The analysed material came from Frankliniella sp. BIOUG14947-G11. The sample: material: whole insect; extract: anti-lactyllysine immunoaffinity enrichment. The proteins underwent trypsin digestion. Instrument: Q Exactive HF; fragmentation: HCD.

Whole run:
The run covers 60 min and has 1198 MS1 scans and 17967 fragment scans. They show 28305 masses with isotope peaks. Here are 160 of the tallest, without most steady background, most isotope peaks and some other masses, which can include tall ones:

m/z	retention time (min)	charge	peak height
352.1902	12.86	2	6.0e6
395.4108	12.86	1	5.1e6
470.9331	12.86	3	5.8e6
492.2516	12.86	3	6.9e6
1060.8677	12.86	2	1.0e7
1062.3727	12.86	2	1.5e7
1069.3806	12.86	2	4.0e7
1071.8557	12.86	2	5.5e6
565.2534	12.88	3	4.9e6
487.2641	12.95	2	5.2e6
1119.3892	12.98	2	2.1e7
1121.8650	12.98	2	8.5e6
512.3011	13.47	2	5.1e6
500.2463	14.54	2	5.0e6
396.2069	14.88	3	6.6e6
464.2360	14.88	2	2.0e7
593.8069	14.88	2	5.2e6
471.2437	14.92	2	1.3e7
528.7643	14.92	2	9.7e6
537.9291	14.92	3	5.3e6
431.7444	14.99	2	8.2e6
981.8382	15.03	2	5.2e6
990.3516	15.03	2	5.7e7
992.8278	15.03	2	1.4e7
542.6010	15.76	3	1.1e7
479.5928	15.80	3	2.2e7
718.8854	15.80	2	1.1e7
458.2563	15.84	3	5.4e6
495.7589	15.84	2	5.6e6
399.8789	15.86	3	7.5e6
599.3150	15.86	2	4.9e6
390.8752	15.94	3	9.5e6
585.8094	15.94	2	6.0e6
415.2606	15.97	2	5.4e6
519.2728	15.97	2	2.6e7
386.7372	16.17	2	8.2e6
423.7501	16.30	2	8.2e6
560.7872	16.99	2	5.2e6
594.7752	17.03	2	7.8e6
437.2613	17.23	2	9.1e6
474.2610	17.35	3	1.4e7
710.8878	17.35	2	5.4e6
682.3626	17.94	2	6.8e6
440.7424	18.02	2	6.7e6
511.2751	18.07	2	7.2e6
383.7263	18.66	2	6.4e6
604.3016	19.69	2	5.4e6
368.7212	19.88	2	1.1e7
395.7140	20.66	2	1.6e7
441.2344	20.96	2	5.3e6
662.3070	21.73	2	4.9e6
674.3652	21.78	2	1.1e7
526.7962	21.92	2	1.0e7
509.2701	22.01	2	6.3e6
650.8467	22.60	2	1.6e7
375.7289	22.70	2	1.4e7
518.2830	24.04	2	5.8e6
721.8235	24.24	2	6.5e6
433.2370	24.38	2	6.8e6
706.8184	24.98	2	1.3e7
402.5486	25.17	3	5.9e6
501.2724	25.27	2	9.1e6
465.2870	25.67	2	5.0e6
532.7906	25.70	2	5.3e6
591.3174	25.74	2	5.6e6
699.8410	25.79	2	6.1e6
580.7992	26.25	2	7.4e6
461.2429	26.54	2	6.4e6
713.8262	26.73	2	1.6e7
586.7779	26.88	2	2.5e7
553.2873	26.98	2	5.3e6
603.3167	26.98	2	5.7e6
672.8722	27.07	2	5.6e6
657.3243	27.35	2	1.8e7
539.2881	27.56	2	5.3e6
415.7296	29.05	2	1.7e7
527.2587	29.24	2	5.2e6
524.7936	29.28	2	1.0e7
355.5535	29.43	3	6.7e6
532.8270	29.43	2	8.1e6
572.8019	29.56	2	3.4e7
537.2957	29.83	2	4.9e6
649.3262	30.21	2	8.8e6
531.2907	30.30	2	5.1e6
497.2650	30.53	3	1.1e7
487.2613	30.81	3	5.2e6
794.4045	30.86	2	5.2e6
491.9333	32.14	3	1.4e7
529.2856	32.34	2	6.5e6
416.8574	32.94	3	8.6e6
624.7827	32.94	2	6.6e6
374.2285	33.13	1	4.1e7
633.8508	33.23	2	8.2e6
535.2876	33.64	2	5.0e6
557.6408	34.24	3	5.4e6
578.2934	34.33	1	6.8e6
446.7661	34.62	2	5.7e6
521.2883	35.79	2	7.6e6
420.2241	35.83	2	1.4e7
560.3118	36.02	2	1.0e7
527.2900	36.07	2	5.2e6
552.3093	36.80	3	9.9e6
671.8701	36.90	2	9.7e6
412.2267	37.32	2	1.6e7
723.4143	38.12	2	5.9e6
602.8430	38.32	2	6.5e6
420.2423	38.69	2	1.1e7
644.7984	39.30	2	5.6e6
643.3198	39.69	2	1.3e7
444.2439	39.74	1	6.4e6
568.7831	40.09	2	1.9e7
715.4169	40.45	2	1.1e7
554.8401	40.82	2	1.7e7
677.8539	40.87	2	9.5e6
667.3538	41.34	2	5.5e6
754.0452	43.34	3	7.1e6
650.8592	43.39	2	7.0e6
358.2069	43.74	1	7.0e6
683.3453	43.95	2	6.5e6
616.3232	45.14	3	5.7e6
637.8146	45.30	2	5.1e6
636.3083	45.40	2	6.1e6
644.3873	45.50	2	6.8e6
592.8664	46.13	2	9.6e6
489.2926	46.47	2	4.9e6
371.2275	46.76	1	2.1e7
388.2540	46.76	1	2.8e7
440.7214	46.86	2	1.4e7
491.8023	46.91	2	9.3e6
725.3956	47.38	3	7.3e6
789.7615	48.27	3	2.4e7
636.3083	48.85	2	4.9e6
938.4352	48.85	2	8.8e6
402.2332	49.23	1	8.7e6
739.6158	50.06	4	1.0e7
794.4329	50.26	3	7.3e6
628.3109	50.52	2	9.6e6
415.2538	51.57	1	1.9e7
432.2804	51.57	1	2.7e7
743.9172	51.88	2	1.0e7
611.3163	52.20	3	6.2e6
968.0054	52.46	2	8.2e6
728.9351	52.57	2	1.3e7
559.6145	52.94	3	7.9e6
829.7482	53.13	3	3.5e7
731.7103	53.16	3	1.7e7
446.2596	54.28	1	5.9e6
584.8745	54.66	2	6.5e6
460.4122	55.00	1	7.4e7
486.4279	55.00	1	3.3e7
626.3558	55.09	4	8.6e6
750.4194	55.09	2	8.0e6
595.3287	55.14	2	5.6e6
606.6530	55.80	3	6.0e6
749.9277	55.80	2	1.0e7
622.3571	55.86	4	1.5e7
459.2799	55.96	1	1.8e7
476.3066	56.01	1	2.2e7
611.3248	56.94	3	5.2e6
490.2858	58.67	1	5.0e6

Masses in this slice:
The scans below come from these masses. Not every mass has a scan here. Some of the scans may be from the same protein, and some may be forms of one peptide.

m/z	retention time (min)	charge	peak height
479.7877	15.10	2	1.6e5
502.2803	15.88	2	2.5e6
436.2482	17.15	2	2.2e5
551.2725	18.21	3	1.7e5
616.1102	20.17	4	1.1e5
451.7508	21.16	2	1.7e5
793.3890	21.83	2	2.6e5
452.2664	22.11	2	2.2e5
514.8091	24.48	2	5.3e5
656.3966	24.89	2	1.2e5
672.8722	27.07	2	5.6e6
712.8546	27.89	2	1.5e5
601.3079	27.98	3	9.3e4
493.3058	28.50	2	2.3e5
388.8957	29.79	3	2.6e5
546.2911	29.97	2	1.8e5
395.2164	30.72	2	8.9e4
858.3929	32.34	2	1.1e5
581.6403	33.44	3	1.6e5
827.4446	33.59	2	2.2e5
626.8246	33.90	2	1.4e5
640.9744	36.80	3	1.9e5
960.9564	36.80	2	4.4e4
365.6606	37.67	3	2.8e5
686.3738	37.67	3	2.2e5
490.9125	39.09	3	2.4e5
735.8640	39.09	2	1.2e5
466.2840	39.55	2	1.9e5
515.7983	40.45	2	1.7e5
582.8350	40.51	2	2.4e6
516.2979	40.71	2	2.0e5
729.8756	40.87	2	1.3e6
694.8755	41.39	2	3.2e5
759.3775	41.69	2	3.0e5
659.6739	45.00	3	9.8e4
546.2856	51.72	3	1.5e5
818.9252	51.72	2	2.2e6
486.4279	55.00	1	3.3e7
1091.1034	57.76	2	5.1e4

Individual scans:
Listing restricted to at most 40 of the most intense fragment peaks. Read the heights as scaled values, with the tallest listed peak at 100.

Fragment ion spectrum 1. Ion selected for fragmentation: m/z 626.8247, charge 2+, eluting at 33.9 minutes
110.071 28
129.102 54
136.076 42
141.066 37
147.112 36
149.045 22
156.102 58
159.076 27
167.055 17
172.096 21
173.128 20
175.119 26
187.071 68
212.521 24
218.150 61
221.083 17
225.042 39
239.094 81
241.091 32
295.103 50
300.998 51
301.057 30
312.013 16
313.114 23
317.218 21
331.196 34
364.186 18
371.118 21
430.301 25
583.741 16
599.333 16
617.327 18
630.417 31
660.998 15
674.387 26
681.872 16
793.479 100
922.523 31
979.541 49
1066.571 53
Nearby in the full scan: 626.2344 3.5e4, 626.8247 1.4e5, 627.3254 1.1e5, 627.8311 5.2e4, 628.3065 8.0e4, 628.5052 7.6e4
Peak annotations: {"147.112": "y1 +K", "218.150": "y2 +A", "317.218": "y3 +V", "430.301": "y4 +L", "630.417": "y5 +K[Lactyl]", "793.479": "y6 +Y", "922.523": "y7 +E", "979.541": "y8 +G", "1066.571": "y9 +S", "187.071": "b2 +AD", "129.102": "y1-H2O", "313.114": "b4-H2O", "159.076": "a2", "364.186": "internal YK[Lactyl]", "136.076": "immonium Y"}
Leading candidate: ADSGEYK[Lactyl]LVAK
How sure: fairly high, 90%
From: Twitchin isoform X2 (LOC113201767, A0A9C6X3R7, Frankliniella occidentalis)

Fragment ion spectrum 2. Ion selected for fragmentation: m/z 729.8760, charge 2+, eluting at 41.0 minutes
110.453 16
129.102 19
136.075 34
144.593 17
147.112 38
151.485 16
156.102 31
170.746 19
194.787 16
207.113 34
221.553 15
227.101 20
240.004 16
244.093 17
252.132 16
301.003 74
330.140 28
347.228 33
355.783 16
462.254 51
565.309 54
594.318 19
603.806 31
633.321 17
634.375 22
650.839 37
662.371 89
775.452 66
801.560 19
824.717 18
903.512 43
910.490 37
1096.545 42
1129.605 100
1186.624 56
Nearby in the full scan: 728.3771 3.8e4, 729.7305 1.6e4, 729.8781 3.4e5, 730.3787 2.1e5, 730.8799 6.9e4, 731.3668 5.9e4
Peak annotations: {"147.112": "y1 +K", "347.228": "y3 +SL", "462.254": "y4 +D", "662.371": "y5 +K[Lactyl]", "775.452": "y6 +L", "903.512": "y7 +Q", "1129.605": "y9 +PE", "565.309": "y9^2", "1186.624": "y10 +G", "650.839": "y11^2 +N", "330.140": "b4", "129.102": "y1-H2O", "227.101": "internal PE"}
Leading candidate: ASNGPEQLK[Lactyl]DSLK
How sure: fairly high, 90%
From: Malate dehydrogenase (LOC113208789, A0A6J1STB9, Frankliniella occidentalis)

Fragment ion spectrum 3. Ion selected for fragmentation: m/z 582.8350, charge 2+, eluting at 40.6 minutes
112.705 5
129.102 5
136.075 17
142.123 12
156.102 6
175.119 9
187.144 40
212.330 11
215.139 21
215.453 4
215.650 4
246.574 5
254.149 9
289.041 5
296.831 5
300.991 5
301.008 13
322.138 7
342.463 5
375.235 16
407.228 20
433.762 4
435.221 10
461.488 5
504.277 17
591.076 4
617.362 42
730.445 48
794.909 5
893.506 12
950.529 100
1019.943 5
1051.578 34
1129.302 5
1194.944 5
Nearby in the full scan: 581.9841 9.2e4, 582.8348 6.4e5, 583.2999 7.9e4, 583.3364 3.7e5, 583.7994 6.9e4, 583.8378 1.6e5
Peak annotations: {"175.119": "y1 +R", "375.235": "y2 +K[Lactyl]", "504.277": "y3 +E", "617.362": "y4 +I", "730.445": "y5 +I", "893.506": "y6 +Y", "950.529": "y7 +G", "1051.578": "y8 +T", "215.139": "b2 +IT", "435.221": "b4 +GY", "254.149": "b3-H2O", "187.144": "a2", "407.228": "a4", "322.138": "internal TGY", "136.075": "immonium Y"}
Leading candidate: ITGYIIEK[Lactyl]R
How sure: fairly high, 90%
From: Twitchin isoform X2 (LOC113201767, A0A9C6X3R7, Frankliniella occidentalis)

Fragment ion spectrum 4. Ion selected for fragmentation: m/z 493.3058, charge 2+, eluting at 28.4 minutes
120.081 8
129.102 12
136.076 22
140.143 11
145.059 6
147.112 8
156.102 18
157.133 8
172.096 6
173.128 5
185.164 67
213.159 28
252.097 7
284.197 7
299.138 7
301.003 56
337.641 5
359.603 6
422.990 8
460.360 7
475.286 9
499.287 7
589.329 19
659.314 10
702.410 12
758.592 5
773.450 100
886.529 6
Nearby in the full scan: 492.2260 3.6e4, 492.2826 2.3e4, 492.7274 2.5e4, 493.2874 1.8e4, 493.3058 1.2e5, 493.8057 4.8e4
Peak annotations: {"147.112": "y1 +K", "475.286": "y4 +K[Lactyl]AG", "589.329": "y5 +N", "702.410": "y6 +I", "773.450": "y7 +A", "886.529": "y8 +I", "213.159": "b2 +VI", "284.197": "b3 +A", "129.102": "y1-H2O", "185.164": "a2", "499.287": "internal AINK[Lactyl]"}
Leading candidate: VIAINK[Lactyl]AGK
How sure: medium, 75%
Alternative assignments: something unlisted (very low, 25%)
From: Twitchin isoform X2 (LOC113201767, A0A9C6X3R7, Frankliniella occidentalis), if the peptide is right

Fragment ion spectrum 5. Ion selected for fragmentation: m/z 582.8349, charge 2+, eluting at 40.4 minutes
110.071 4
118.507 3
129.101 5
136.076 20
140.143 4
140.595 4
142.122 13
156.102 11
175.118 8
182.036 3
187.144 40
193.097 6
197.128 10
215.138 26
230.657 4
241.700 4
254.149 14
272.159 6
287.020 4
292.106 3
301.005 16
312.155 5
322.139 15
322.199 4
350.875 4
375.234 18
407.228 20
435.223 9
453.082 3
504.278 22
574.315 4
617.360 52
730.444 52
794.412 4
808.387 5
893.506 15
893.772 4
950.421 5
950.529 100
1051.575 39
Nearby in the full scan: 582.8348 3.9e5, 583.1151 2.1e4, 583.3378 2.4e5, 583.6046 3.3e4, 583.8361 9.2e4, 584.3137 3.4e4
Same precursor as scan 3 and at about the same time. Shared peaks include that scan's y1, y2, y3, y4, y5, y6, y7 and y8.
Peak annotations: {"175.118": "y1 +R", "375.234": "y2 +K[Lactyl]", "504.278": "y3 +E", "617.360": "y4 +I", "730.444": "y5 +I", "893.506": "y6 +Y", "950.529": "y7 +G", "1051.575": "y8 +T", "215.138": "b2 +IT", "272.159": "b3 +G", "435.223": "b4 +Y", "197.128": "b2-H2O", "254.149": "b3-H2O", "187.144": "a2", "407.228": "a4", "574.315": "p-NH3^2", "322.139": "internal TGY", "136.076": "immonium Y"}
Leading candidate: ITGYIIEK[Lactyl]R
How sure: fairly high, 90%
From: Twitchin isoform X2 (LOC113201767, A0A9C6X3R7, Frankliniella occidentalis)

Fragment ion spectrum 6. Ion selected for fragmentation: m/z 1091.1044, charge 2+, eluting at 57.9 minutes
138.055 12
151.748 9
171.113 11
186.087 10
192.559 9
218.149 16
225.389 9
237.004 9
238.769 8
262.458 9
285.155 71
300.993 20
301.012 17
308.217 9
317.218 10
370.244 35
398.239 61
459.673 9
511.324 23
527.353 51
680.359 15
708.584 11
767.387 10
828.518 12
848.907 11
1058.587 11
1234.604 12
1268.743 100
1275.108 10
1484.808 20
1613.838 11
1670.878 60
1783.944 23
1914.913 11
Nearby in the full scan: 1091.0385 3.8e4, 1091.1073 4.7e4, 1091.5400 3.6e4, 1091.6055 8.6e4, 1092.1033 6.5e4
Peak annotations: {"218.149": "y2 +AK", "317.218": "y3 +V", "527.353": "y5 +PI", "828.518": "y7 +TK[Lactyl]", "1268.743": "y11", "1484.808": "y13 +SE", "1670.878": "y15 +GE", "171.113": "b2 +AV", "285.155": "b3 +N", "398.239": "b4 +I", "511.324": "b5 +I", "680.359": "b7-NH3", "767.387": "b8-NH3", "370.244": "a4"}
Leading candidate: AVNIIGESEPLETTK[Lactyl]PIVAK
How sure: fairly high, 90%
From: Twitchin isoform X2 (LOC113201767, A0A9C6X3R7, Frankliniella occidentalis)

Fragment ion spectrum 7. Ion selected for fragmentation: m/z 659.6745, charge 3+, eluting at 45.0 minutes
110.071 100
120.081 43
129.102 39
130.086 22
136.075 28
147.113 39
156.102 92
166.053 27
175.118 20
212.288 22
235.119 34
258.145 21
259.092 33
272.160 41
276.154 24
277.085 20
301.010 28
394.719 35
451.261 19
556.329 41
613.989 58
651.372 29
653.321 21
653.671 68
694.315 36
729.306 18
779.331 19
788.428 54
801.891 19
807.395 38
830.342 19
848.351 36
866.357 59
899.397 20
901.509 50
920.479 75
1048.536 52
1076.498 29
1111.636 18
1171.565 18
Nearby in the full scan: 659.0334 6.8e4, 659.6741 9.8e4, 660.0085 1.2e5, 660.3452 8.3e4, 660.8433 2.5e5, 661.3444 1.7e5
Peak annotations: {"147.113": "y1 +K", "276.154": "y2 +E", "651.372": "y5 +YLV", "788.428": "y6 +H", "394.719": "y6^2", "901.509": "y7 +L", "451.261": "y7^2", "1111.636": "y9 +PI", "556.329": "y9^2", "920.479": "y16^2", "613.989": "y16^3", "235.119": "b2 +HP", "779.331": "b7", "866.357": "b8 +S", "1076.498": "b10 +PI", "801.891": "b14^2", "129.102": "y1-H2O", "130.086": "y1-NH3", "258.145": "y2-H2O", "848.351": "b8-H2O", "1171.565": "b11-H2O", "653.671": "p-H2O^3", "110.071": "immonium H", "136.075": "immonium Y"}
Leading candidate: HPK[Lactyl]DDGGSPILHYLVEK
How sure: fairly high, 85%
Alternative assignments: something unlisted (very low, 15%)
From: Twitchin isoform X2 (LOC113201767, A0A9C6X3R7, Frankliniella occidentalis)

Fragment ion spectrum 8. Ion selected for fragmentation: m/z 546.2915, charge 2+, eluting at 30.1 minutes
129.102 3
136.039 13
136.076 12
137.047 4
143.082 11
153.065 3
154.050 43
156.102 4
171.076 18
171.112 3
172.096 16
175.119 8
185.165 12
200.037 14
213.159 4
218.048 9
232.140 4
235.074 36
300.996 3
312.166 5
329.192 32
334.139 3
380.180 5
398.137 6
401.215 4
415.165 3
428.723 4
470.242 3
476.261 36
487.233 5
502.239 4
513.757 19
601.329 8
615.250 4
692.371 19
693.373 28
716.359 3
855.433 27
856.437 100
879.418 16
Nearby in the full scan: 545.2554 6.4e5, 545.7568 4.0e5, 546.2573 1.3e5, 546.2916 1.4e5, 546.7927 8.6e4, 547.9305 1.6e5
Peak annotations: {"175.119": "y1 +R", "401.215": "y3 +PE", "601.329": "y4 +K[Lactyl]", "716.359": "y5 +D", "879.418": "y6 +Y", "213.159": "b2 +LV", "185.165": "a2", "136.076": "immonium Y"}
Leading candidate: LVYDK[Lactyl]PER
How sure: low, 40%
Alternative assignments: something unlisted (low, 60%)
From: Twitchin isoform X2 (LOC113201767, A0A9C6X3R7, Frankliniella occidentalis), if the peptide is right

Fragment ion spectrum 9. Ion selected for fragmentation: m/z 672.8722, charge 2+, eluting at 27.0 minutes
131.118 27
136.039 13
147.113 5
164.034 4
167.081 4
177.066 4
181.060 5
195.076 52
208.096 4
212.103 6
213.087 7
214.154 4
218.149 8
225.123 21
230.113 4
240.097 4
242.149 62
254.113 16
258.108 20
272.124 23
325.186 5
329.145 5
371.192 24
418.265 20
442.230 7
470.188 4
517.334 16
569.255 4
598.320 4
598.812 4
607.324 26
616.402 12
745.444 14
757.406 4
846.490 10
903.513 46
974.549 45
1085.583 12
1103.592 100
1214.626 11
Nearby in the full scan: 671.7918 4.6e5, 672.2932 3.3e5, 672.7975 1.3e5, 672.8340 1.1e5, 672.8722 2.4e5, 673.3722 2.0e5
Peak annotations: {"147.113": "y1 +K", "218.149": "y2 +A", "418.265": "y3 +K[Lactyl]", "517.334": "y4 +V", "616.402": "y5 +V", "745.444": "y6 +E", "846.490": "y7 +T", "903.513": "y8 +G", "974.549": "y9 +A", "1103.592": "y10 +E", "242.149": "b2 +IQ", "371.192": "b3 +E", "442.230": "b4 +A", "1085.583": "y10-H2O", "1214.626": "y11-NH3", "607.324": "y11-H2O^2", "225.123": "b2-NH3", "214.154": "a2", "212.103": "internal AGT-H2O", "230.113": "internal AGT", "240.097": "internal QE-H2O", "258.108": "internal QE", "329.145": "internal QEA"}
Leading candidate: IQEAGTEVVK[Lactyl]AK
How sure: fairly high, 90%
From: Malate dehydrogenase (LOC113208789, A0A6J1STB9, Frankliniella occidentalis)

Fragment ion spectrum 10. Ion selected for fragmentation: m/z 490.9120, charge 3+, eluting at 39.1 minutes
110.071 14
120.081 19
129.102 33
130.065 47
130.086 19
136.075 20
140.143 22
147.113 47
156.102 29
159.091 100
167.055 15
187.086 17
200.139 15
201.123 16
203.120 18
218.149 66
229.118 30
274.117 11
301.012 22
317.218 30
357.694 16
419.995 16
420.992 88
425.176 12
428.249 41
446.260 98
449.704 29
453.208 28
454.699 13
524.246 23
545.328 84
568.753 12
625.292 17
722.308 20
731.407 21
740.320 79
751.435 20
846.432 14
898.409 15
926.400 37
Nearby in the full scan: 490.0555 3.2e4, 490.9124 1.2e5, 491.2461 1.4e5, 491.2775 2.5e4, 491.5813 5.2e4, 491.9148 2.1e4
Peak annotations: {"147.113": "y1 +K", "218.149": "y2 +A", "317.218": "y3 +V", "446.260": "y4 +E", "545.328": "y5 +V", "731.407": "y6 +W", "846.432": "y7 +D", "453.208": "b3 +DK[Lactyl]H", "524.246": "b4 +A", "625.292": "b5 +T", "740.320": "b6 +D", "926.400": "b7 +W", "129.102": "y1-H2O", "130.086": "y1-NH3", "200.139": "y2-H2O", "201.123": "y2-NH3", "428.249": "y4-H2O", "357.694": "y6-NH3^2", "722.308": "b6-H2O", "454.699": "b7-H2O^2", "568.753": "b9-H2O^2", "898.409": "a7", "229.118": "internal VE", "425.176": "internal HATD", "110.071": "immonium H", "159.091": "immonium W"}
Leading candidate: DK[Lactyl]HATDWVEVAK
How sure: fairly high, 90%
From: Twitchin isoform X2 (LOC113201767, A0A9C6X3R7, Frankliniella occidentalis)

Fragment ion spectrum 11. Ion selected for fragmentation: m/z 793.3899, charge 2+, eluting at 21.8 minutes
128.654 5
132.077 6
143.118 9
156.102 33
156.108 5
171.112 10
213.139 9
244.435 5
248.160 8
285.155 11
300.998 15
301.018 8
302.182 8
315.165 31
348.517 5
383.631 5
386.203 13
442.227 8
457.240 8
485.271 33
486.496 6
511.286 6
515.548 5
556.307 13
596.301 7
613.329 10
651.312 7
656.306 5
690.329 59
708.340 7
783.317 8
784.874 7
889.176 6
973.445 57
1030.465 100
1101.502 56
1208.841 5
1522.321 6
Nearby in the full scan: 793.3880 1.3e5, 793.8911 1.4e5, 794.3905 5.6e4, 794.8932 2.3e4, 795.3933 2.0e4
Peak annotations: {"248.160": "y2 +TK", "690.329": "y6", "973.445": "y9 +PGE", "1030.465": "y10 +G", "1101.502": "y11 +A", "651.312": "y12^2 +K[Lactyl]", "708.340": "y13^2 +N", "171.112": "b2 +AV", "285.155": "b3 +N", "485.271": "b4 +K[Lactyl]", "556.307": "b5 +A", "613.329": "b6 +G", "596.301": "b6-NH3", "143.118": "a2", "784.874": "p-NH3^2", "315.165": "internal NK[Lactyl]", "386.203": "internal NK[Lactyl]A"}
Leading candidate: AVNK[Lactyl]AGPGEPSEETK
How sure: fairly high, 90%
From: Twitchin isoform X2 (LOC113201767, A0A9C6X3R7, Frankliniella occidentalis)

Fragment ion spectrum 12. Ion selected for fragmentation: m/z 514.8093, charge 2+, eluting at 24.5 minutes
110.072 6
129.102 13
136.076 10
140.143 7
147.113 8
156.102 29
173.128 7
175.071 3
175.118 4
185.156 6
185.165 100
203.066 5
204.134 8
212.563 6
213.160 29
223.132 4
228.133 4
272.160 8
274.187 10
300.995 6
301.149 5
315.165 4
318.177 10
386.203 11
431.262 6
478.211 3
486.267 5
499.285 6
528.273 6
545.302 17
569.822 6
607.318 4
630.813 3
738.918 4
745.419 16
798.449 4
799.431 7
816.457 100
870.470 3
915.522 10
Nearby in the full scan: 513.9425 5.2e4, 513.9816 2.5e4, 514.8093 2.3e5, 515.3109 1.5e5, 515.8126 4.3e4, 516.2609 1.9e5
Peak annotations: {"147.113": "y1 +K", "204.134": "y2 +G", "318.177": "y3 +N", "431.262": "y4 +I", "545.302": "y5 +N", "745.419": "y6 +K[Lactyl]", "816.457": "y7 +A", "915.522": "y8 +V", "213.160": "b2 +LV", "129.102": "y1-H2O", "301.149": "y3-NH3", "528.273": "y5-NH3", "799.431": "y7-NH3", "185.165": "a2", "228.133": "internal NI", "272.160": "internal AK[Lactyl]", "315.165": "internal K[Lactyl]N", "386.203": "internal AK[Lactyl]N", "499.285": "internal AK[Lactyl]NI"}
Leading candidate: LVAK[Lactyl]NINGK
How sure: fairly high, 90%
From: Twitchin isoform X2 (LOC113201767, A0A9C6X3R7, Frankliniella occidentalis)

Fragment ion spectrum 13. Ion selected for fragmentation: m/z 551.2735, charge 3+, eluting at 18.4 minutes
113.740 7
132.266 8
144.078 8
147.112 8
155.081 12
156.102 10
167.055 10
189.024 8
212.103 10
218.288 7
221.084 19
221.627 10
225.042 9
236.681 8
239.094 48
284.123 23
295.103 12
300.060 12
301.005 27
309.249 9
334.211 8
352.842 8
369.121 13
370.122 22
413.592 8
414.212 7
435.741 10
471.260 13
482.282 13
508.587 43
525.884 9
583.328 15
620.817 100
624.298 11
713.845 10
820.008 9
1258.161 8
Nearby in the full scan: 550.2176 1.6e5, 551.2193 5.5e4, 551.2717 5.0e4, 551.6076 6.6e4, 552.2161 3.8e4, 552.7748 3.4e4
Peak annotations: {"482.282": "y4", "583.328": "y5 +T", "435.741": "y7^2 +SK[Lactyl]", "471.260": "y8^2 +A", "620.817": "y11^2 +PSD", "713.845": "y13^2 +GE", "508.587": "y14^3 +P", "212.103": "internal GPG", "284.123": "internal PGE"}
Leading candidate: AGPGEPSDASK[Lactyl]THVAR
How sure: low, 40%
Alternative assignments: something unlisted (low, 60%)
From: Twitchin isoform X2 (LOC113201767, A0A9C6X3R7, Frankliniella occidentalis), if the peptide is right

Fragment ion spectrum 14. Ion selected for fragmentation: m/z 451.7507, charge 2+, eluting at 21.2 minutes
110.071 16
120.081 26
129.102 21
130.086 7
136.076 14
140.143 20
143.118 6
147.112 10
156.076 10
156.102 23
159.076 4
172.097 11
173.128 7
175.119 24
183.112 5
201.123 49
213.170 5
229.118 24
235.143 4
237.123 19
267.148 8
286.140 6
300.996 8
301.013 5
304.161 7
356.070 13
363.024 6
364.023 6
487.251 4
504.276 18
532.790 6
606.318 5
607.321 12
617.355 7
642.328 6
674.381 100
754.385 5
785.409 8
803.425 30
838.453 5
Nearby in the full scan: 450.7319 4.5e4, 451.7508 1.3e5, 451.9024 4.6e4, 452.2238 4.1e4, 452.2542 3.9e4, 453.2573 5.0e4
Peak annotations: {"175.119": "y1 +R", "304.161": "y2 +E", "504.276": "y3 +K[Lactyl]", "617.355": "y4 +L", "674.381": "y5 +G", "803.425": "y6 +E", "229.118": "b2 +VE", "286.140": "b3 +G", "487.251": "y3-NH3", "785.409": "y6-H2O", "201.123": "a2"}
Leading candidate: VEGLK[Lactyl]ER
How sure: fairly high, 90%
From: Twitchin isoform X2 (LOC113201767, A0A9C6X3R7, Frankliniella occidentalis)

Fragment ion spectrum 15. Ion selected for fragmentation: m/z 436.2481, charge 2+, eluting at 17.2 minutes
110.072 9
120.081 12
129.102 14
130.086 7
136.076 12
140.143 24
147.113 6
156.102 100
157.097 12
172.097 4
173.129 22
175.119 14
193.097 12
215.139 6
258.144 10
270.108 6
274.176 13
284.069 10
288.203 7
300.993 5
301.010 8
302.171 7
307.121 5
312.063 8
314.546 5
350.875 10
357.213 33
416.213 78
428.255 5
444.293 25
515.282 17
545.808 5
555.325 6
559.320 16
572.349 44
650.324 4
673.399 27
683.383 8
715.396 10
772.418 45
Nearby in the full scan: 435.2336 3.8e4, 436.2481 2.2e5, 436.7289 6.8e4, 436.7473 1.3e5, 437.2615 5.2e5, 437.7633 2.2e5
Peak annotations: {"147.113": "y1 +K", "416.213": "y4 +PGD", "515.282": "y5 +V", "258.144": "y5^2", "715.396": "y6 +K[Lactyl]", "772.418": "y7 +G", "157.097": "b2 +VG", "357.213": "b3 +K[Lactyl]", "130.086": "y1-NH3", "129.102": "a2", "270.108": "internal PGD"}
Leading candidate: VGK[Lactyl]VPGDK
How sure: medium, 75%
Alternative assignments: something unlisted (very low, 25%)
From: Twitchin isoform X2 (LOC113201767, A0A9C6X3R7, Frankliniella occidentalis), if the peptide is right

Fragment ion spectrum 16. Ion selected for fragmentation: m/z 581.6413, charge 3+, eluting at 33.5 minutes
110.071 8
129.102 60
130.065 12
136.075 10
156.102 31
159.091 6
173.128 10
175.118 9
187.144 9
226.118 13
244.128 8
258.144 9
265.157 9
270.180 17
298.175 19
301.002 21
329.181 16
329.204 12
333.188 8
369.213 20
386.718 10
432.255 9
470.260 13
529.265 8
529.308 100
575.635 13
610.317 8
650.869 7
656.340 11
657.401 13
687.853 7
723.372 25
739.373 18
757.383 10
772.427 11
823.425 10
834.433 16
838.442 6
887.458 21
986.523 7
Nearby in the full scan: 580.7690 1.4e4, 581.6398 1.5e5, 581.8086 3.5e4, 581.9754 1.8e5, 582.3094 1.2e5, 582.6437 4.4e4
Peak annotations: {"175.118": "y1 +R", "333.188": "y3 +GT", "432.255": "y4 +V", "529.308": "y5 +P", "265.157": "y5^2", "657.401": "y6 +K", "329.204": "y6^2", "772.427": "y7 +D", "386.718": "y7^2", "887.458": "y8 +D", "986.523": "y9 +V", "687.853": "y12^2 +TWT", "723.372": "y13^2 +A", "823.425": "y14^2 +K[Lactyl]", "298.175": "b2 +PK[Lactyl]", "369.213": "b3 +A", "470.260": "b4 +T", "656.340": "b5 +W", "757.383": "b6 +T", "739.373": "b6-H2O", "838.442": "b7-H2O", "270.180": "a2", "575.635": "p-H2O^3", "244.128": "internal DK", "258.144": "internal VGT", "159.091": "immonium W"}
Leading candidate: PK[Lactyl]ATWTVDDKPVGTR
How sure: fairly high, 90%
From: Twitchin isoform X2 (LOC113201767, A0A9C6X3R7, Frankliniella occidentalis)

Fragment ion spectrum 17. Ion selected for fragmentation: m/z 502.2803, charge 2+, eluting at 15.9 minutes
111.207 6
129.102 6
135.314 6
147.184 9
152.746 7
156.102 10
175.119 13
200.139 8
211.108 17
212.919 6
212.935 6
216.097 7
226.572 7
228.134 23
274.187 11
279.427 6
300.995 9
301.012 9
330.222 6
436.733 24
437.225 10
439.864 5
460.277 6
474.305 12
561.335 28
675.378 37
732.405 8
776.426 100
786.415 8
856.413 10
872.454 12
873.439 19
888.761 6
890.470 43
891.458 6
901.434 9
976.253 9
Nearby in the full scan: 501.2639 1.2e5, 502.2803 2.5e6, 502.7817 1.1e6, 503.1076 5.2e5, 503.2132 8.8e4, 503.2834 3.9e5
Peak annotations: {"175.119": "y1 +R", "274.187": "y2 +V", "474.305": "y3 +K[Lactyl]", "561.335": "y4 +S", "675.378": "y5 +N", "776.426": "y6 +T", "890.470": "y7 +N", "228.134": "b2 +IN", "872.454": "y7-H2O", "873.439": "y7-NH3", "436.733": "y7-H2O^2", "437.225": "y7-NH3^2", "211.108": "b2-NH3", "200.139": "a2", "216.097": "internal NT"}
Leading candidate: INTNSK[Lactyl]VR
How sure: fairly high, 90%
From: Malate dehydrogenase (LOC113208789, A0A6J1STB9, Frankliniella occidentalis)

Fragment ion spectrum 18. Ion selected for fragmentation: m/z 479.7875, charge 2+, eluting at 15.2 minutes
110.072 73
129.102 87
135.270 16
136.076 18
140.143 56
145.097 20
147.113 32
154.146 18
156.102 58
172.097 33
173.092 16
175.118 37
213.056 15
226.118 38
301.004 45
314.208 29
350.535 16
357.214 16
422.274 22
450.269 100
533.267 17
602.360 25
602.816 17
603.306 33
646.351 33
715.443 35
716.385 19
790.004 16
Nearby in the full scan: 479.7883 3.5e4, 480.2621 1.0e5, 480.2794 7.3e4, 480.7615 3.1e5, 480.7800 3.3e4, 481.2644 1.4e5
Peak annotations: {"175.118": "y1 +R", "602.360": "y4 +QK[Lactyl]V", "715.443": "y5 +L", "422.274": "y6^2 +K", "357.214": "b3 +DKL", "226.118": "b2-H2O"}
Leading candidate: DKLQK[Lactyl]VR
How sure: medium, 70%
Alternative assignments: something unlisted (very low, 30%)
From: Twitchin isoform X2 (LOC113201767, A0A9C6X3R7, Frankliniella occidentalis), if the peptide is right

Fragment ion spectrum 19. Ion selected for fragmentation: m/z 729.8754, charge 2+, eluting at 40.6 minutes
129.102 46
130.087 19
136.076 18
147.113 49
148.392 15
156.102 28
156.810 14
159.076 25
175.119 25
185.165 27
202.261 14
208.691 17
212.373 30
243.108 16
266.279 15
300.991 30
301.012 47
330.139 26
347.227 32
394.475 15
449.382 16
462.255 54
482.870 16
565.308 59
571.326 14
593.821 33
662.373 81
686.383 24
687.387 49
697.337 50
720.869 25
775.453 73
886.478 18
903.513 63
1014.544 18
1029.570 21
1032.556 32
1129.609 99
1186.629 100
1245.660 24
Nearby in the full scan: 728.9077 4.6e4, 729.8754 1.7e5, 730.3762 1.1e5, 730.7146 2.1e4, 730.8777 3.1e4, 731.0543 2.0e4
The same precursor as scan 2 and at about the same time. The peaks in common include that scan's y3, y4, y5, y6, y7, y9, y9^2 and y10.
Peak annotations: {"147.113": "y1 +K", "347.227": "y3 +SL", "462.255": "y4 +D", "662.373": "y5 +K[Lactyl]", "775.453": "y6 +L", "903.513": "y7 +Q", "1032.556": "y8 +E", "1129.609": "y9 +P", "565.308": "y9^2", "1186.629": "y10 +G", "593.821": "y10^2", "159.076": "b2 +AS", "330.139": "b4 +NG", "129.102": "y1-H2O", "130.087": "y1-NH3", "886.478": "y7-NH3", "1014.544": "y8-H2O", "720.869": "p-H2O^2"}
Leading candidate: ASNGPEQLK[Lactyl]DSLK
How sure: fairly high, 90%
From: Malate dehydrogenase (LOC113208789, A0A6J1STB9, Frankliniella occidentalis)

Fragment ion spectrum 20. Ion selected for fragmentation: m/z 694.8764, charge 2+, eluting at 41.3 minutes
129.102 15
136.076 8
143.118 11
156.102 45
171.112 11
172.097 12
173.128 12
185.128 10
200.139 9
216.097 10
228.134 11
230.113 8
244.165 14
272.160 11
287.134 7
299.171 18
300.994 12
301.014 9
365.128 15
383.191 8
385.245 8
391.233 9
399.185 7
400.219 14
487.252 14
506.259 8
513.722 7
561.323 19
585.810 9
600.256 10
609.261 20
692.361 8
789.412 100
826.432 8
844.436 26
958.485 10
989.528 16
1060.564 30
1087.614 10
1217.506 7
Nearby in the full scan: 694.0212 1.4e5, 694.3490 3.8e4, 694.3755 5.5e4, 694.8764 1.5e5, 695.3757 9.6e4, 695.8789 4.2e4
Peak annotations: {"244.165": "y2 +PK", "391.233": "y3 +F", "506.259": "y4 +D", "692.361": "y6 +SV", "789.412": "y7 +P", "989.528": "y8 +K[Lactyl]", "1060.564": "y9 +A", "400.219": "b4", "129.102": "y1-H2O", "585.810": "y10-H2O^2", "383.191": "b4-NH3", "173.128": "a2", "287.134": "internal SQA", "399.185": "internal PSVD", "487.252": "internal SQAK[Lactyl]"}
Leading candidate: ISQAK[Lactyl]PSVDFPK
How sure: fairly high, 90%
From: Malate dehydrogenase (LOC113208789, A0A6J1STB9, Frankliniella occidentalis)

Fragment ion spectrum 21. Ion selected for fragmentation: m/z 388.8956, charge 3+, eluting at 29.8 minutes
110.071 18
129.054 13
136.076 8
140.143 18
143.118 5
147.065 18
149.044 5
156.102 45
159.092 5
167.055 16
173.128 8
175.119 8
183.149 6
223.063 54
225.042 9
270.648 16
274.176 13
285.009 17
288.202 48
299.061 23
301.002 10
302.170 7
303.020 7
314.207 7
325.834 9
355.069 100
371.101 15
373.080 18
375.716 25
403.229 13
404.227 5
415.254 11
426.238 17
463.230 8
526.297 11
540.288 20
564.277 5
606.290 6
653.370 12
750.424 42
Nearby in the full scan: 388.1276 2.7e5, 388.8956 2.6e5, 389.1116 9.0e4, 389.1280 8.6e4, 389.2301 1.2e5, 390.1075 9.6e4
Peak annotations: {"175.119": "y1 +R", "288.202": "y2 +I", "403.229": "y3 +D", "540.288": "y4 +H", "270.648": "y4^2", "653.370": "y5 +L", "750.424": "y6 +P", "375.716": "y6^2", "426.238": "y7^2 +T", "526.297": "y8^2 +K[Lactyl]", "314.207": "b2 +IK[Lactyl]", "415.254": "b3 +T", "463.230": "internal PLHD", "110.071": "immonium H"}
Leading candidate: IK[Lactyl]TPLHDIR
How sure: fairly high, 90%
From: Twitchin isoform X2 (LOC113201767, A0A9C6X3R7, Frankliniella occidentalis)

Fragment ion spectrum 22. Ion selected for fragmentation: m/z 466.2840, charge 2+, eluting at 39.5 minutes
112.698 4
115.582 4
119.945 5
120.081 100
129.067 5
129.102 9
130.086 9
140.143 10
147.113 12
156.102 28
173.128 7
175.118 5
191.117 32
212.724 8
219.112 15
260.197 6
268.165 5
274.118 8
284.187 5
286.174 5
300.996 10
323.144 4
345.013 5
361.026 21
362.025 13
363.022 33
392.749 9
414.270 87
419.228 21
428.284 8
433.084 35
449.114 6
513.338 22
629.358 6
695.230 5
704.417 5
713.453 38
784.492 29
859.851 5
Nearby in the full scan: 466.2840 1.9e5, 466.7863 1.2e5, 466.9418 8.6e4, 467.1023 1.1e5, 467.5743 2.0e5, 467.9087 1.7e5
Peak annotations: {"147.113": "y1 +K", "260.197": "y2 +L", "414.270": "y4 +PG", "513.338": "y5 +V", "713.453": "y6 +K[Lactyl]", "784.492": "y7 +A", "392.749": "y7^2", "219.112": "b2 +FA", "419.228": "b3 +K[Lactyl]", "129.102": "y1-H2O", "130.086": "y1-NH3", "191.117": "a2", "268.165": "internal PGL", "120.081": "immonium F"}
Leading candidate: FAK[Lactyl]VPGLK
How sure: fairly high, 90%
From: Twitchin isoform X2 (LOC113201767, A0A9C6X3R7, Frankliniella occidentalis)

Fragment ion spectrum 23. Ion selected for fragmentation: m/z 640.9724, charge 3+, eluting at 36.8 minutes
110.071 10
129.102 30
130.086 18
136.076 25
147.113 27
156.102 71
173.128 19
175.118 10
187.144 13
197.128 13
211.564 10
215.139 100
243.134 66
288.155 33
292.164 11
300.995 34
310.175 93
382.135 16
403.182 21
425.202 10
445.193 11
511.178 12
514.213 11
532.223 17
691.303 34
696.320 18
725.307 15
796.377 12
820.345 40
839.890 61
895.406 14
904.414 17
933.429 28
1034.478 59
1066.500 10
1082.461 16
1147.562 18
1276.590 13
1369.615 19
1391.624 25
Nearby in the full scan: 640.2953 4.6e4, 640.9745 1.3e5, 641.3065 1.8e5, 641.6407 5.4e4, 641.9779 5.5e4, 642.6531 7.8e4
Peak annotations: {"147.113": "y1 +K", "310.175": "y2 +Y", "425.202": "y3 +D", "691.303": "y5 +HE", "820.345": "y6 +E", "933.429": "y7 +I", "1034.478": "y8 +T", "1147.562": "y9 +L", "1391.624": "y11 +DE", "696.320": "y11^2", "796.377": "y12^2 +K[Lactyl]", "839.890": "y13^2 +S", "904.414": "y14^2 +E", "243.134": "b2 +IE", "129.102": "y1-H2O", "130.086": "y1-NH3", "292.164": "y2-H2O", "895.406": "y14-H2O^2", "215.139": "a2", "288.155": "internal SK[Lactyl]", "382.135": "internal HED", "403.182": "internal SK[Lactyl]D", "445.193": "internal K[Lactyl]DE", "511.178": "internal EHED", "532.223": "internal ESK[Lactyl]D", "110.071": "immonium H", "136.076": "immonium Y"}
Leading candidate: IESK[Lactyl]DELTIEHEDYK
How sure: fairly high, 90%
From: Twitchin isoform X2 (LOC113201767, A0A9C6X3R7, Frankliniella occidentalis)

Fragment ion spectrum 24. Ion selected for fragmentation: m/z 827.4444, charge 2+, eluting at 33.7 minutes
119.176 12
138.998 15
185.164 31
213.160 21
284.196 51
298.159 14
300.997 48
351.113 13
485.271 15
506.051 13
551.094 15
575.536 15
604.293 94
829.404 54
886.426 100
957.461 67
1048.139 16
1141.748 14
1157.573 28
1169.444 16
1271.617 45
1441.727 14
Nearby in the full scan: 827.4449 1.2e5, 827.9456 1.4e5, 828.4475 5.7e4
Peak annotations: {"604.293": "y6", "829.404": "y9 +PGA", "886.426": "y10 +G", "957.461": "y11 +A", "1157.573": "y12 +K[Lactyl]", "1271.617": "y13 +N", "1441.727": "y15 +AV", "213.160": "b2 +VI", "284.196": "b3 +A", "185.164": "a2", "485.271": "internal AVNK[Lactyl]"}
Leading candidate: VIAVNK[Lactyl]AGPGAPSDASK
How sure: fairly high, 90%
From: Twitchin isoform X2 (LOC113201767, A0A9C6X3R7, Frankliniella occidentalis)

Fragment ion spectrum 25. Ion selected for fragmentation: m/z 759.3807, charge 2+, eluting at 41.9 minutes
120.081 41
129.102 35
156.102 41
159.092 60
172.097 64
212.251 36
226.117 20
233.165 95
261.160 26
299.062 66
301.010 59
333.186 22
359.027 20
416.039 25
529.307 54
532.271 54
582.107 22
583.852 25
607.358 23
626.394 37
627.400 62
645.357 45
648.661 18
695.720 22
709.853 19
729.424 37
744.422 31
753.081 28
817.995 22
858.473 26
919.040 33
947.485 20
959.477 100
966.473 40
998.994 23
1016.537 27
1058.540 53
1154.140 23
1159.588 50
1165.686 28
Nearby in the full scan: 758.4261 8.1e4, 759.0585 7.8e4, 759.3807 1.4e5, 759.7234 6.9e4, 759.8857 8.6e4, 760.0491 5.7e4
Peak annotations: {"333.186": "y3 +GTR", "529.307": "y5 +PV", "729.424": "y6 +K[Lactyl]", "959.477": "y8 +DD", "1058.540": "y9 +V", "1159.588": "y10 +T", "159.092": "immonium W"}
Leading candidate: ATWTVDDK[Lactyl]PVGTR
How sure: fairly high, 90%
From: Twitchin isoform X2 (LOC113201767, A0A9C6X3R7, Frankliniella occidentalis)

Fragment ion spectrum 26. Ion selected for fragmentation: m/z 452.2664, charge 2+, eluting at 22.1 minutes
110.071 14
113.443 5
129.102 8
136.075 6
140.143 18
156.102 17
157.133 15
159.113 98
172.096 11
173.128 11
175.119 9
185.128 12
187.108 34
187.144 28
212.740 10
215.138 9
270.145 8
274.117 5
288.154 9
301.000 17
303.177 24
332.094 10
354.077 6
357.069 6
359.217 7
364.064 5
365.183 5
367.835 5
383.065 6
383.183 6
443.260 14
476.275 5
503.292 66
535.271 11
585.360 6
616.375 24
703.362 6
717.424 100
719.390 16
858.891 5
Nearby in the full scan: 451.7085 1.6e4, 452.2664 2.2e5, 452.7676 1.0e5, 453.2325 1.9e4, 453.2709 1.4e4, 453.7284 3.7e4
Peak annotations: {"175.119": "y1 +R", "303.177": "y3 +AG", "503.292": "y4 +K[Lactyl]", "616.375": "y5 +I", "717.424": "y6 +T", "359.217": "y6^2", "187.108": "b2 +SV", "288.154": "b3 +T", "270.145": "b3-H2O", "159.113": "a2", "443.260": "p-H2O^2", "187.144": "internal TI-CO", "215.138": "internal TI"}
Leading candidate: SVTIK[Lactyl]AGR
How sure: fairly high, 90%
From: Twitchin isoform X2 (LOC113201767, A0A9C6X3R7, Frankliniella occidentalis)

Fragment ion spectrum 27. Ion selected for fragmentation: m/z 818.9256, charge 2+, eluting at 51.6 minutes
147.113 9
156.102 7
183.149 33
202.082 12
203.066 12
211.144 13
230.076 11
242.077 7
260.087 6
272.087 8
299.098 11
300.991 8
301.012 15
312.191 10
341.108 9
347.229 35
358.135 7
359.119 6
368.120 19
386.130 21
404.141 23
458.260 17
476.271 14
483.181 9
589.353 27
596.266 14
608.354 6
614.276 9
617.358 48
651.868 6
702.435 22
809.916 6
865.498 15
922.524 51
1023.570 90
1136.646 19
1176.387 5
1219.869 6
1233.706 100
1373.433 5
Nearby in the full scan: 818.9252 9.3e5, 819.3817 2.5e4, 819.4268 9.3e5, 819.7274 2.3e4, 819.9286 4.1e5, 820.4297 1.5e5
Peak annotations: {"147.113": "y1 +K", "347.229": "y2 +K[Lactyl]", "476.271": "y3 +E", "589.353": "y4 +I", "702.435": "y5 +I", "865.498": "y6 +Y", "922.524": "y7 +G", "1023.570": "y8 +T", "1136.646": "y9 +I", "1233.706": "y10 +P", "617.358": "y10^2", "203.066": "b2 +SD", "260.087": "b3 +G", "404.141": "b5 +GS", "614.276": "b7 +PI", "458.260": "y3-H2O", "608.354": "y10-H2O^2", "651.868": "y11-H2O^2", "242.077": "b3-H2O", "299.098": "b4-H2O", "386.130": "b5-H2O", "483.181": "b6-H2O", "596.266": "b7-H2O", "809.916": "p-H2O^2", "183.149": "internal PI-CO", "202.082": "internal GGS", "211.144": "internal PI", "230.076": "internal DGG", "312.191": "internal PIT"}
Leading candidate: SDGGSPITGYIIEK[Lactyl]K
How sure: fairly high, 90%
From: Twitchin isoform X2 (LOC113201767, A0A9C6X3R7, Frankliniella occidentalis)

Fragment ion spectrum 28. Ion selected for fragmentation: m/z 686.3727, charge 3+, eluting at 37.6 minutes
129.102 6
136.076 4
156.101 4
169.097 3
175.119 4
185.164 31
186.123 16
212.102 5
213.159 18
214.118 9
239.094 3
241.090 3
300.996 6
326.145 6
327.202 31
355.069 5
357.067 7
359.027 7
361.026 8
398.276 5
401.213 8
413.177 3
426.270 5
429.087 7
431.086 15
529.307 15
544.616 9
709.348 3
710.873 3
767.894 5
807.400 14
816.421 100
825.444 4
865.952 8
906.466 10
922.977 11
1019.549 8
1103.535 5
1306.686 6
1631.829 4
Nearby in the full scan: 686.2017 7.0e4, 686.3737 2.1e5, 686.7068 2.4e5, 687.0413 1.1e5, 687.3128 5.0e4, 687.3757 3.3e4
Peak annotations: {"175.119": "y1 +R", "401.213": "y3 +PE", "529.307": "y4 +K", "807.400": "y6 +YD", "906.466": "y7 +V", "1019.549": "y8 +L", "1306.686": "y10 +SK[Lactyl]", "710.873": "y11^2 +N", "767.894": "y12^2 +N", "1631.829": "y13 +P", "816.421": "y13^2", "865.952": "y14^2 +V", "922.977": "y15^2 +N", "213.159": "b2 +IV", "327.202": "b3 +N", "426.270": "b4 +V", "185.164": "a2", "398.276": "a4", "186.123": "internal VN-CO", "212.102": "internal PN", "214.118": "internal VN", "326.145": "internal PNN", "413.177": "internal PNNS", "136.076": "immonium Y"}
Leading candidate: IVNVPNNSK[Lactyl]LVYDKPER
How sure: fairly high, 85%
Alternative assignments: something unlisted (very low, 15%)
From: Twitchin isoform X2 (LOC113201767, A0A9C6X3R7, Frankliniella occidentalis)

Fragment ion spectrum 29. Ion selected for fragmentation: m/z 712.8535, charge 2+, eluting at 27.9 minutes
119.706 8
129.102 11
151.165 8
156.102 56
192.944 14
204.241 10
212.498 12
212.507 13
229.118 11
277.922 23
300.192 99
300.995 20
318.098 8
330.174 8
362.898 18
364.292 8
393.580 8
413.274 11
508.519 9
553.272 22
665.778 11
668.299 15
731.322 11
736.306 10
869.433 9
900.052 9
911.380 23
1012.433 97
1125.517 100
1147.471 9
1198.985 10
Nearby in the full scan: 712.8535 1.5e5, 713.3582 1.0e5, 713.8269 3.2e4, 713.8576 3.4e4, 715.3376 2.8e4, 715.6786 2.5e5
Peak annotations: -
Leading candidate: no peptide assigned

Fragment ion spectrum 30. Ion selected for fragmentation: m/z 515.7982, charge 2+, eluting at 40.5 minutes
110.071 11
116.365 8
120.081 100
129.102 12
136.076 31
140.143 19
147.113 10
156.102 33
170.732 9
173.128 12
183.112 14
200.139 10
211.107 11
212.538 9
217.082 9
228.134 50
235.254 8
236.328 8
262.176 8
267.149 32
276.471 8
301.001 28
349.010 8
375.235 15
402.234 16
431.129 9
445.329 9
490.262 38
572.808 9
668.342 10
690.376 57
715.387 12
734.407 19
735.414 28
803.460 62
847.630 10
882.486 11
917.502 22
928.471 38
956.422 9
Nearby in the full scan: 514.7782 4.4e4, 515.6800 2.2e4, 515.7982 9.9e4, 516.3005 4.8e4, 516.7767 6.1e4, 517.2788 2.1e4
Peak annotations: {"375.235": "y3 +SIR", "490.262": "y4 +D", "690.376": "y5 +K[Lactyl]", "803.460": "y6 +I", "402.234": "y6^2", "917.502": "y7 +N", "228.134": "b2 +LN", "211.107": "b2-NH3", "200.139": "a2"}
Leading candidate: LNIK[Lactyl]DSIR
How sure: medium, 75%
Alternative assignments: something unlisted (very low, 25%)
From: Twitchin isoform X2 (LOC113201767, A0A9C6X3R7, Frankliniella occidentalis), if the peptide is right

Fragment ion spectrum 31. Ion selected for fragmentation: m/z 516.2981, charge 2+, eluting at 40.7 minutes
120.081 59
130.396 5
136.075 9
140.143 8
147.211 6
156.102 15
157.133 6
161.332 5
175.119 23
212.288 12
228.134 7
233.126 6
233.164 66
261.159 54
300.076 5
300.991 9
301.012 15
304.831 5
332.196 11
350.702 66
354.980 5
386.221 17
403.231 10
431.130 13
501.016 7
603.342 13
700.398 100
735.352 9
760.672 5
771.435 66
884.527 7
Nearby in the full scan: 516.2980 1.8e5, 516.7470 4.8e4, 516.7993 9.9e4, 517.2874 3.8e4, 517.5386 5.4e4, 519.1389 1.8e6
Peak annotations: {"175.119": "y1 +R", "403.231": "y3 +ID", "603.342": "y4 +K[Lactyl]", "700.398": "y5 +P", "350.702": "y5^2", "771.435": "y6 +A", "386.221": "y6^2", "884.527": "y7 +L", "261.159": "b2 +FL", "332.196": "b3 +A", "233.164": "a2", "120.081": "immonium F"}
Leading candidate: FLAPK[Lactyl]IDR
How sure: fairly high, 90%
From: Twitchin isoform X2 (LOC113201767, A0A9C6X3R7, Frankliniella occidentalis)

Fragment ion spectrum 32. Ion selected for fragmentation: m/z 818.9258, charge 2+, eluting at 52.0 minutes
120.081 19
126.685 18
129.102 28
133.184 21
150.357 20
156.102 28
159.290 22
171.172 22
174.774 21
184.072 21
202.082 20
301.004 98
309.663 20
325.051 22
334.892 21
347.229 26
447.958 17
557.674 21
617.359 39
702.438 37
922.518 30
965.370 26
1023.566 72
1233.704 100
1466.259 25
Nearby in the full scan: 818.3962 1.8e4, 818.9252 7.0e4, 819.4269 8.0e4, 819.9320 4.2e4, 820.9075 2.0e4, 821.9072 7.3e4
Peak annotations: {"347.229": "y2 +K[Lactyl]K", "702.438": "y5 +IIE", "922.518": "y7 +GY", "1023.566": "y8 +T", "1233.704": "y10 +PI", "617.359": "y10^2", "129.102": "y1-H2O", "184.072": "internal GGS-H2O", "202.082": "internal GGS"}
Leading candidate: SDGGSPITGYIIEK[Lactyl]K
How sure: very low, 35%
Alternative assignments: something unlisted (medium, 65%)
From: Twitchin isoform X2 (LOC113201767, A0A9C6X3R7, Frankliniella occidentalis), if the peptide is right

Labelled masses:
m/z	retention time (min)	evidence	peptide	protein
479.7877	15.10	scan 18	DKLQK[Lactyl]VR (uncertain)	Twitchin isoform X2 (A0A9C6X3R7), if the peptide is right
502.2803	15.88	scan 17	INTNSK[Lactyl]VR	Malate dehydrogenase (A0A6J1STB9)
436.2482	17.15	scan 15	VGK[Lactyl]VPGDK (uncertain)	Twitchin isoform X2 (A0A9C6X3R7), if the peptide is right
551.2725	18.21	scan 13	AGPGEPSDASK[Lactyl]THVAR (only a guess)	Twitchin isoform X2 (A0A9C6X3R7), if the peptide is right
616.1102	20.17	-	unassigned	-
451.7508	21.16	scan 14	VEGLK[Lactyl]ER	Twitchin isoform X2 (A0A9C6X3R7)
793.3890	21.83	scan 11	AVNK[Lactyl]AGPGEPSEETK	Twitchin isoform X2 (A0A9C6X3R7)
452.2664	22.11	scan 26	SVTIK[Lactyl]AGR	Twitchin isoform X2 (A0A9C6X3R7)
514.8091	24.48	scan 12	LVAK[Lactyl]NINGK	Twitchin isoform X2 (A0A9C6X3R7)
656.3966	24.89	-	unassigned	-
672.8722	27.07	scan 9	IQEAGTEVVK[Lactyl]AK	Malate dehydrogenase (A0A6J1STB9)
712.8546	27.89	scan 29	unassigned	-
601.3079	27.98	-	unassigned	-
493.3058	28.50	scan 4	VIAINK[Lactyl]AGK (uncertain)	Twitchin isoform X2 (A0A9C6X3R7), if the peptide is right
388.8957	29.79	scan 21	IK[Lactyl]TPLHDIR	Twitchin isoform X2 (A0A9C6X3R7)
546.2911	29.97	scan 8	LVYDK[Lactyl]PER (only a guess)	Twitchin isoform X2 (A0A9C6X3R7), if the peptide is right
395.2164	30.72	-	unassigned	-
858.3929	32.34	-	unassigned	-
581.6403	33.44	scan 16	PK[Lactyl]ATWTVDDKPVGTR	Twitchin isoform X2 (A0A9C6X3R7)
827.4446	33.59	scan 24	VIAVNK[Lactyl]AGPGAPSDASK	Twitchin isoform X2 (A0A9C6X3R7)
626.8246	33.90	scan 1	ADSGEYK[Lactyl]LVAK	Twitchin isoform X2 (A0A9C6X3R7)
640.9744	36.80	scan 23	IESK[Lactyl]DELTIEHEDYK	Twitchin isoform X2 (A0A9C6X3R7)
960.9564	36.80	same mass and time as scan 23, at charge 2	IESK[Lactyl]DELTIEHEDYK	Twitchin isoform X2 (A0A9C6X3R7)
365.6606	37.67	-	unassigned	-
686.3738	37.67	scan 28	IVNVPNNSK[Lactyl]LVYDKPER	Twitchin isoform X2 (A0A9C6X3R7)
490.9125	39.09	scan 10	DK[Lactyl]HATDWVEVAK	Twitchin isoform X2 (A0A9C6X3R7)
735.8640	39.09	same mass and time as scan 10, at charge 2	DK[Lactyl]HATDWVEVAK	Twitchin isoform X2 (A0A9C6X3R7)
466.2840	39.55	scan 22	FAK[Lactyl]VPGLK	Twitchin isoform X2 (A0A9C6X3R7)
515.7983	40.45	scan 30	LNIK[Lactyl]DSIR (uncertain)	Twitchin isoform X2 (A0A9C6X3R7), if the peptide is right
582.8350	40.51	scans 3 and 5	ITGYIIEK[Lactyl]R	Twitchin isoform X2 (A0A9C6X3R7)
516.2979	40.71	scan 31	FLAPK[Lactyl]IDR	Twitchin isoform X2 (A0A9C6X3R7)
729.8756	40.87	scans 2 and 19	ASNGPEQLK[Lactyl]DSLK	Malate dehydrogenase (A0A6J1STB9)
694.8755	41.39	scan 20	ISQAK[Lactyl]PSVDFPK	Malate dehydrogenase (A0A6J1STB9)
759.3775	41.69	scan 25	ATWTVDDK[Lactyl]PVGTR	Twitchin isoform X2 (A0A9C6X3R7)
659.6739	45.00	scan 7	HPK[Lactyl]DDGGSPILHYLVEK	Twitchin isoform X2 (A0A9C6X3R7)
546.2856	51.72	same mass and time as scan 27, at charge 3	SDGGSPITGYIIEK[Lactyl]K	Twitchin isoform X2 (A0A9C6X3R7)
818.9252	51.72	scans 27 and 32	SDGGSPITGYIIEK[Lactyl]K	Twitchin isoform X2 (A0A9C6X3R7)
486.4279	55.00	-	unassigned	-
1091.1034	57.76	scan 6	AVNIIGESEPLETTK[Lactyl]PIVAK	Twitchin isoform X2 (A0A9C6X3R7)

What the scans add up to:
- Scans 1, 3, 5, 6, 7, 10, 11, 12, 14, 16, 21, 22, 23, 24, 25, 26, 27, 28 and 31: 18 peptides of Twitchin isoform X2 (LOC113201767, A0A9C6X3R7, Frankliniella occidentalis). These scans cover residues 2627-2638, 2697-2704, 2948-2954, 3240-3247, 3554-3568, 4212-4226, 4515-4531, 4734-4750, 4758-4765, 5276-5290, 5418-5433, 5577-5585, 5676-5690, 5761-5777, 5813-5832 and 5941-5949 of its 6065 residues. Scans 4, 8, 13, 15, 18, 30 and 32 may belong here too.
- Scans 2, 9, 17, 19 and 20: 4 peptides of Malate dehydrogenase (LOC113208789, A0A6J1STB9, Frankliniella occidentalis). These scans cover residues 75-95, 213-224 and 234-245 of its 341 residues.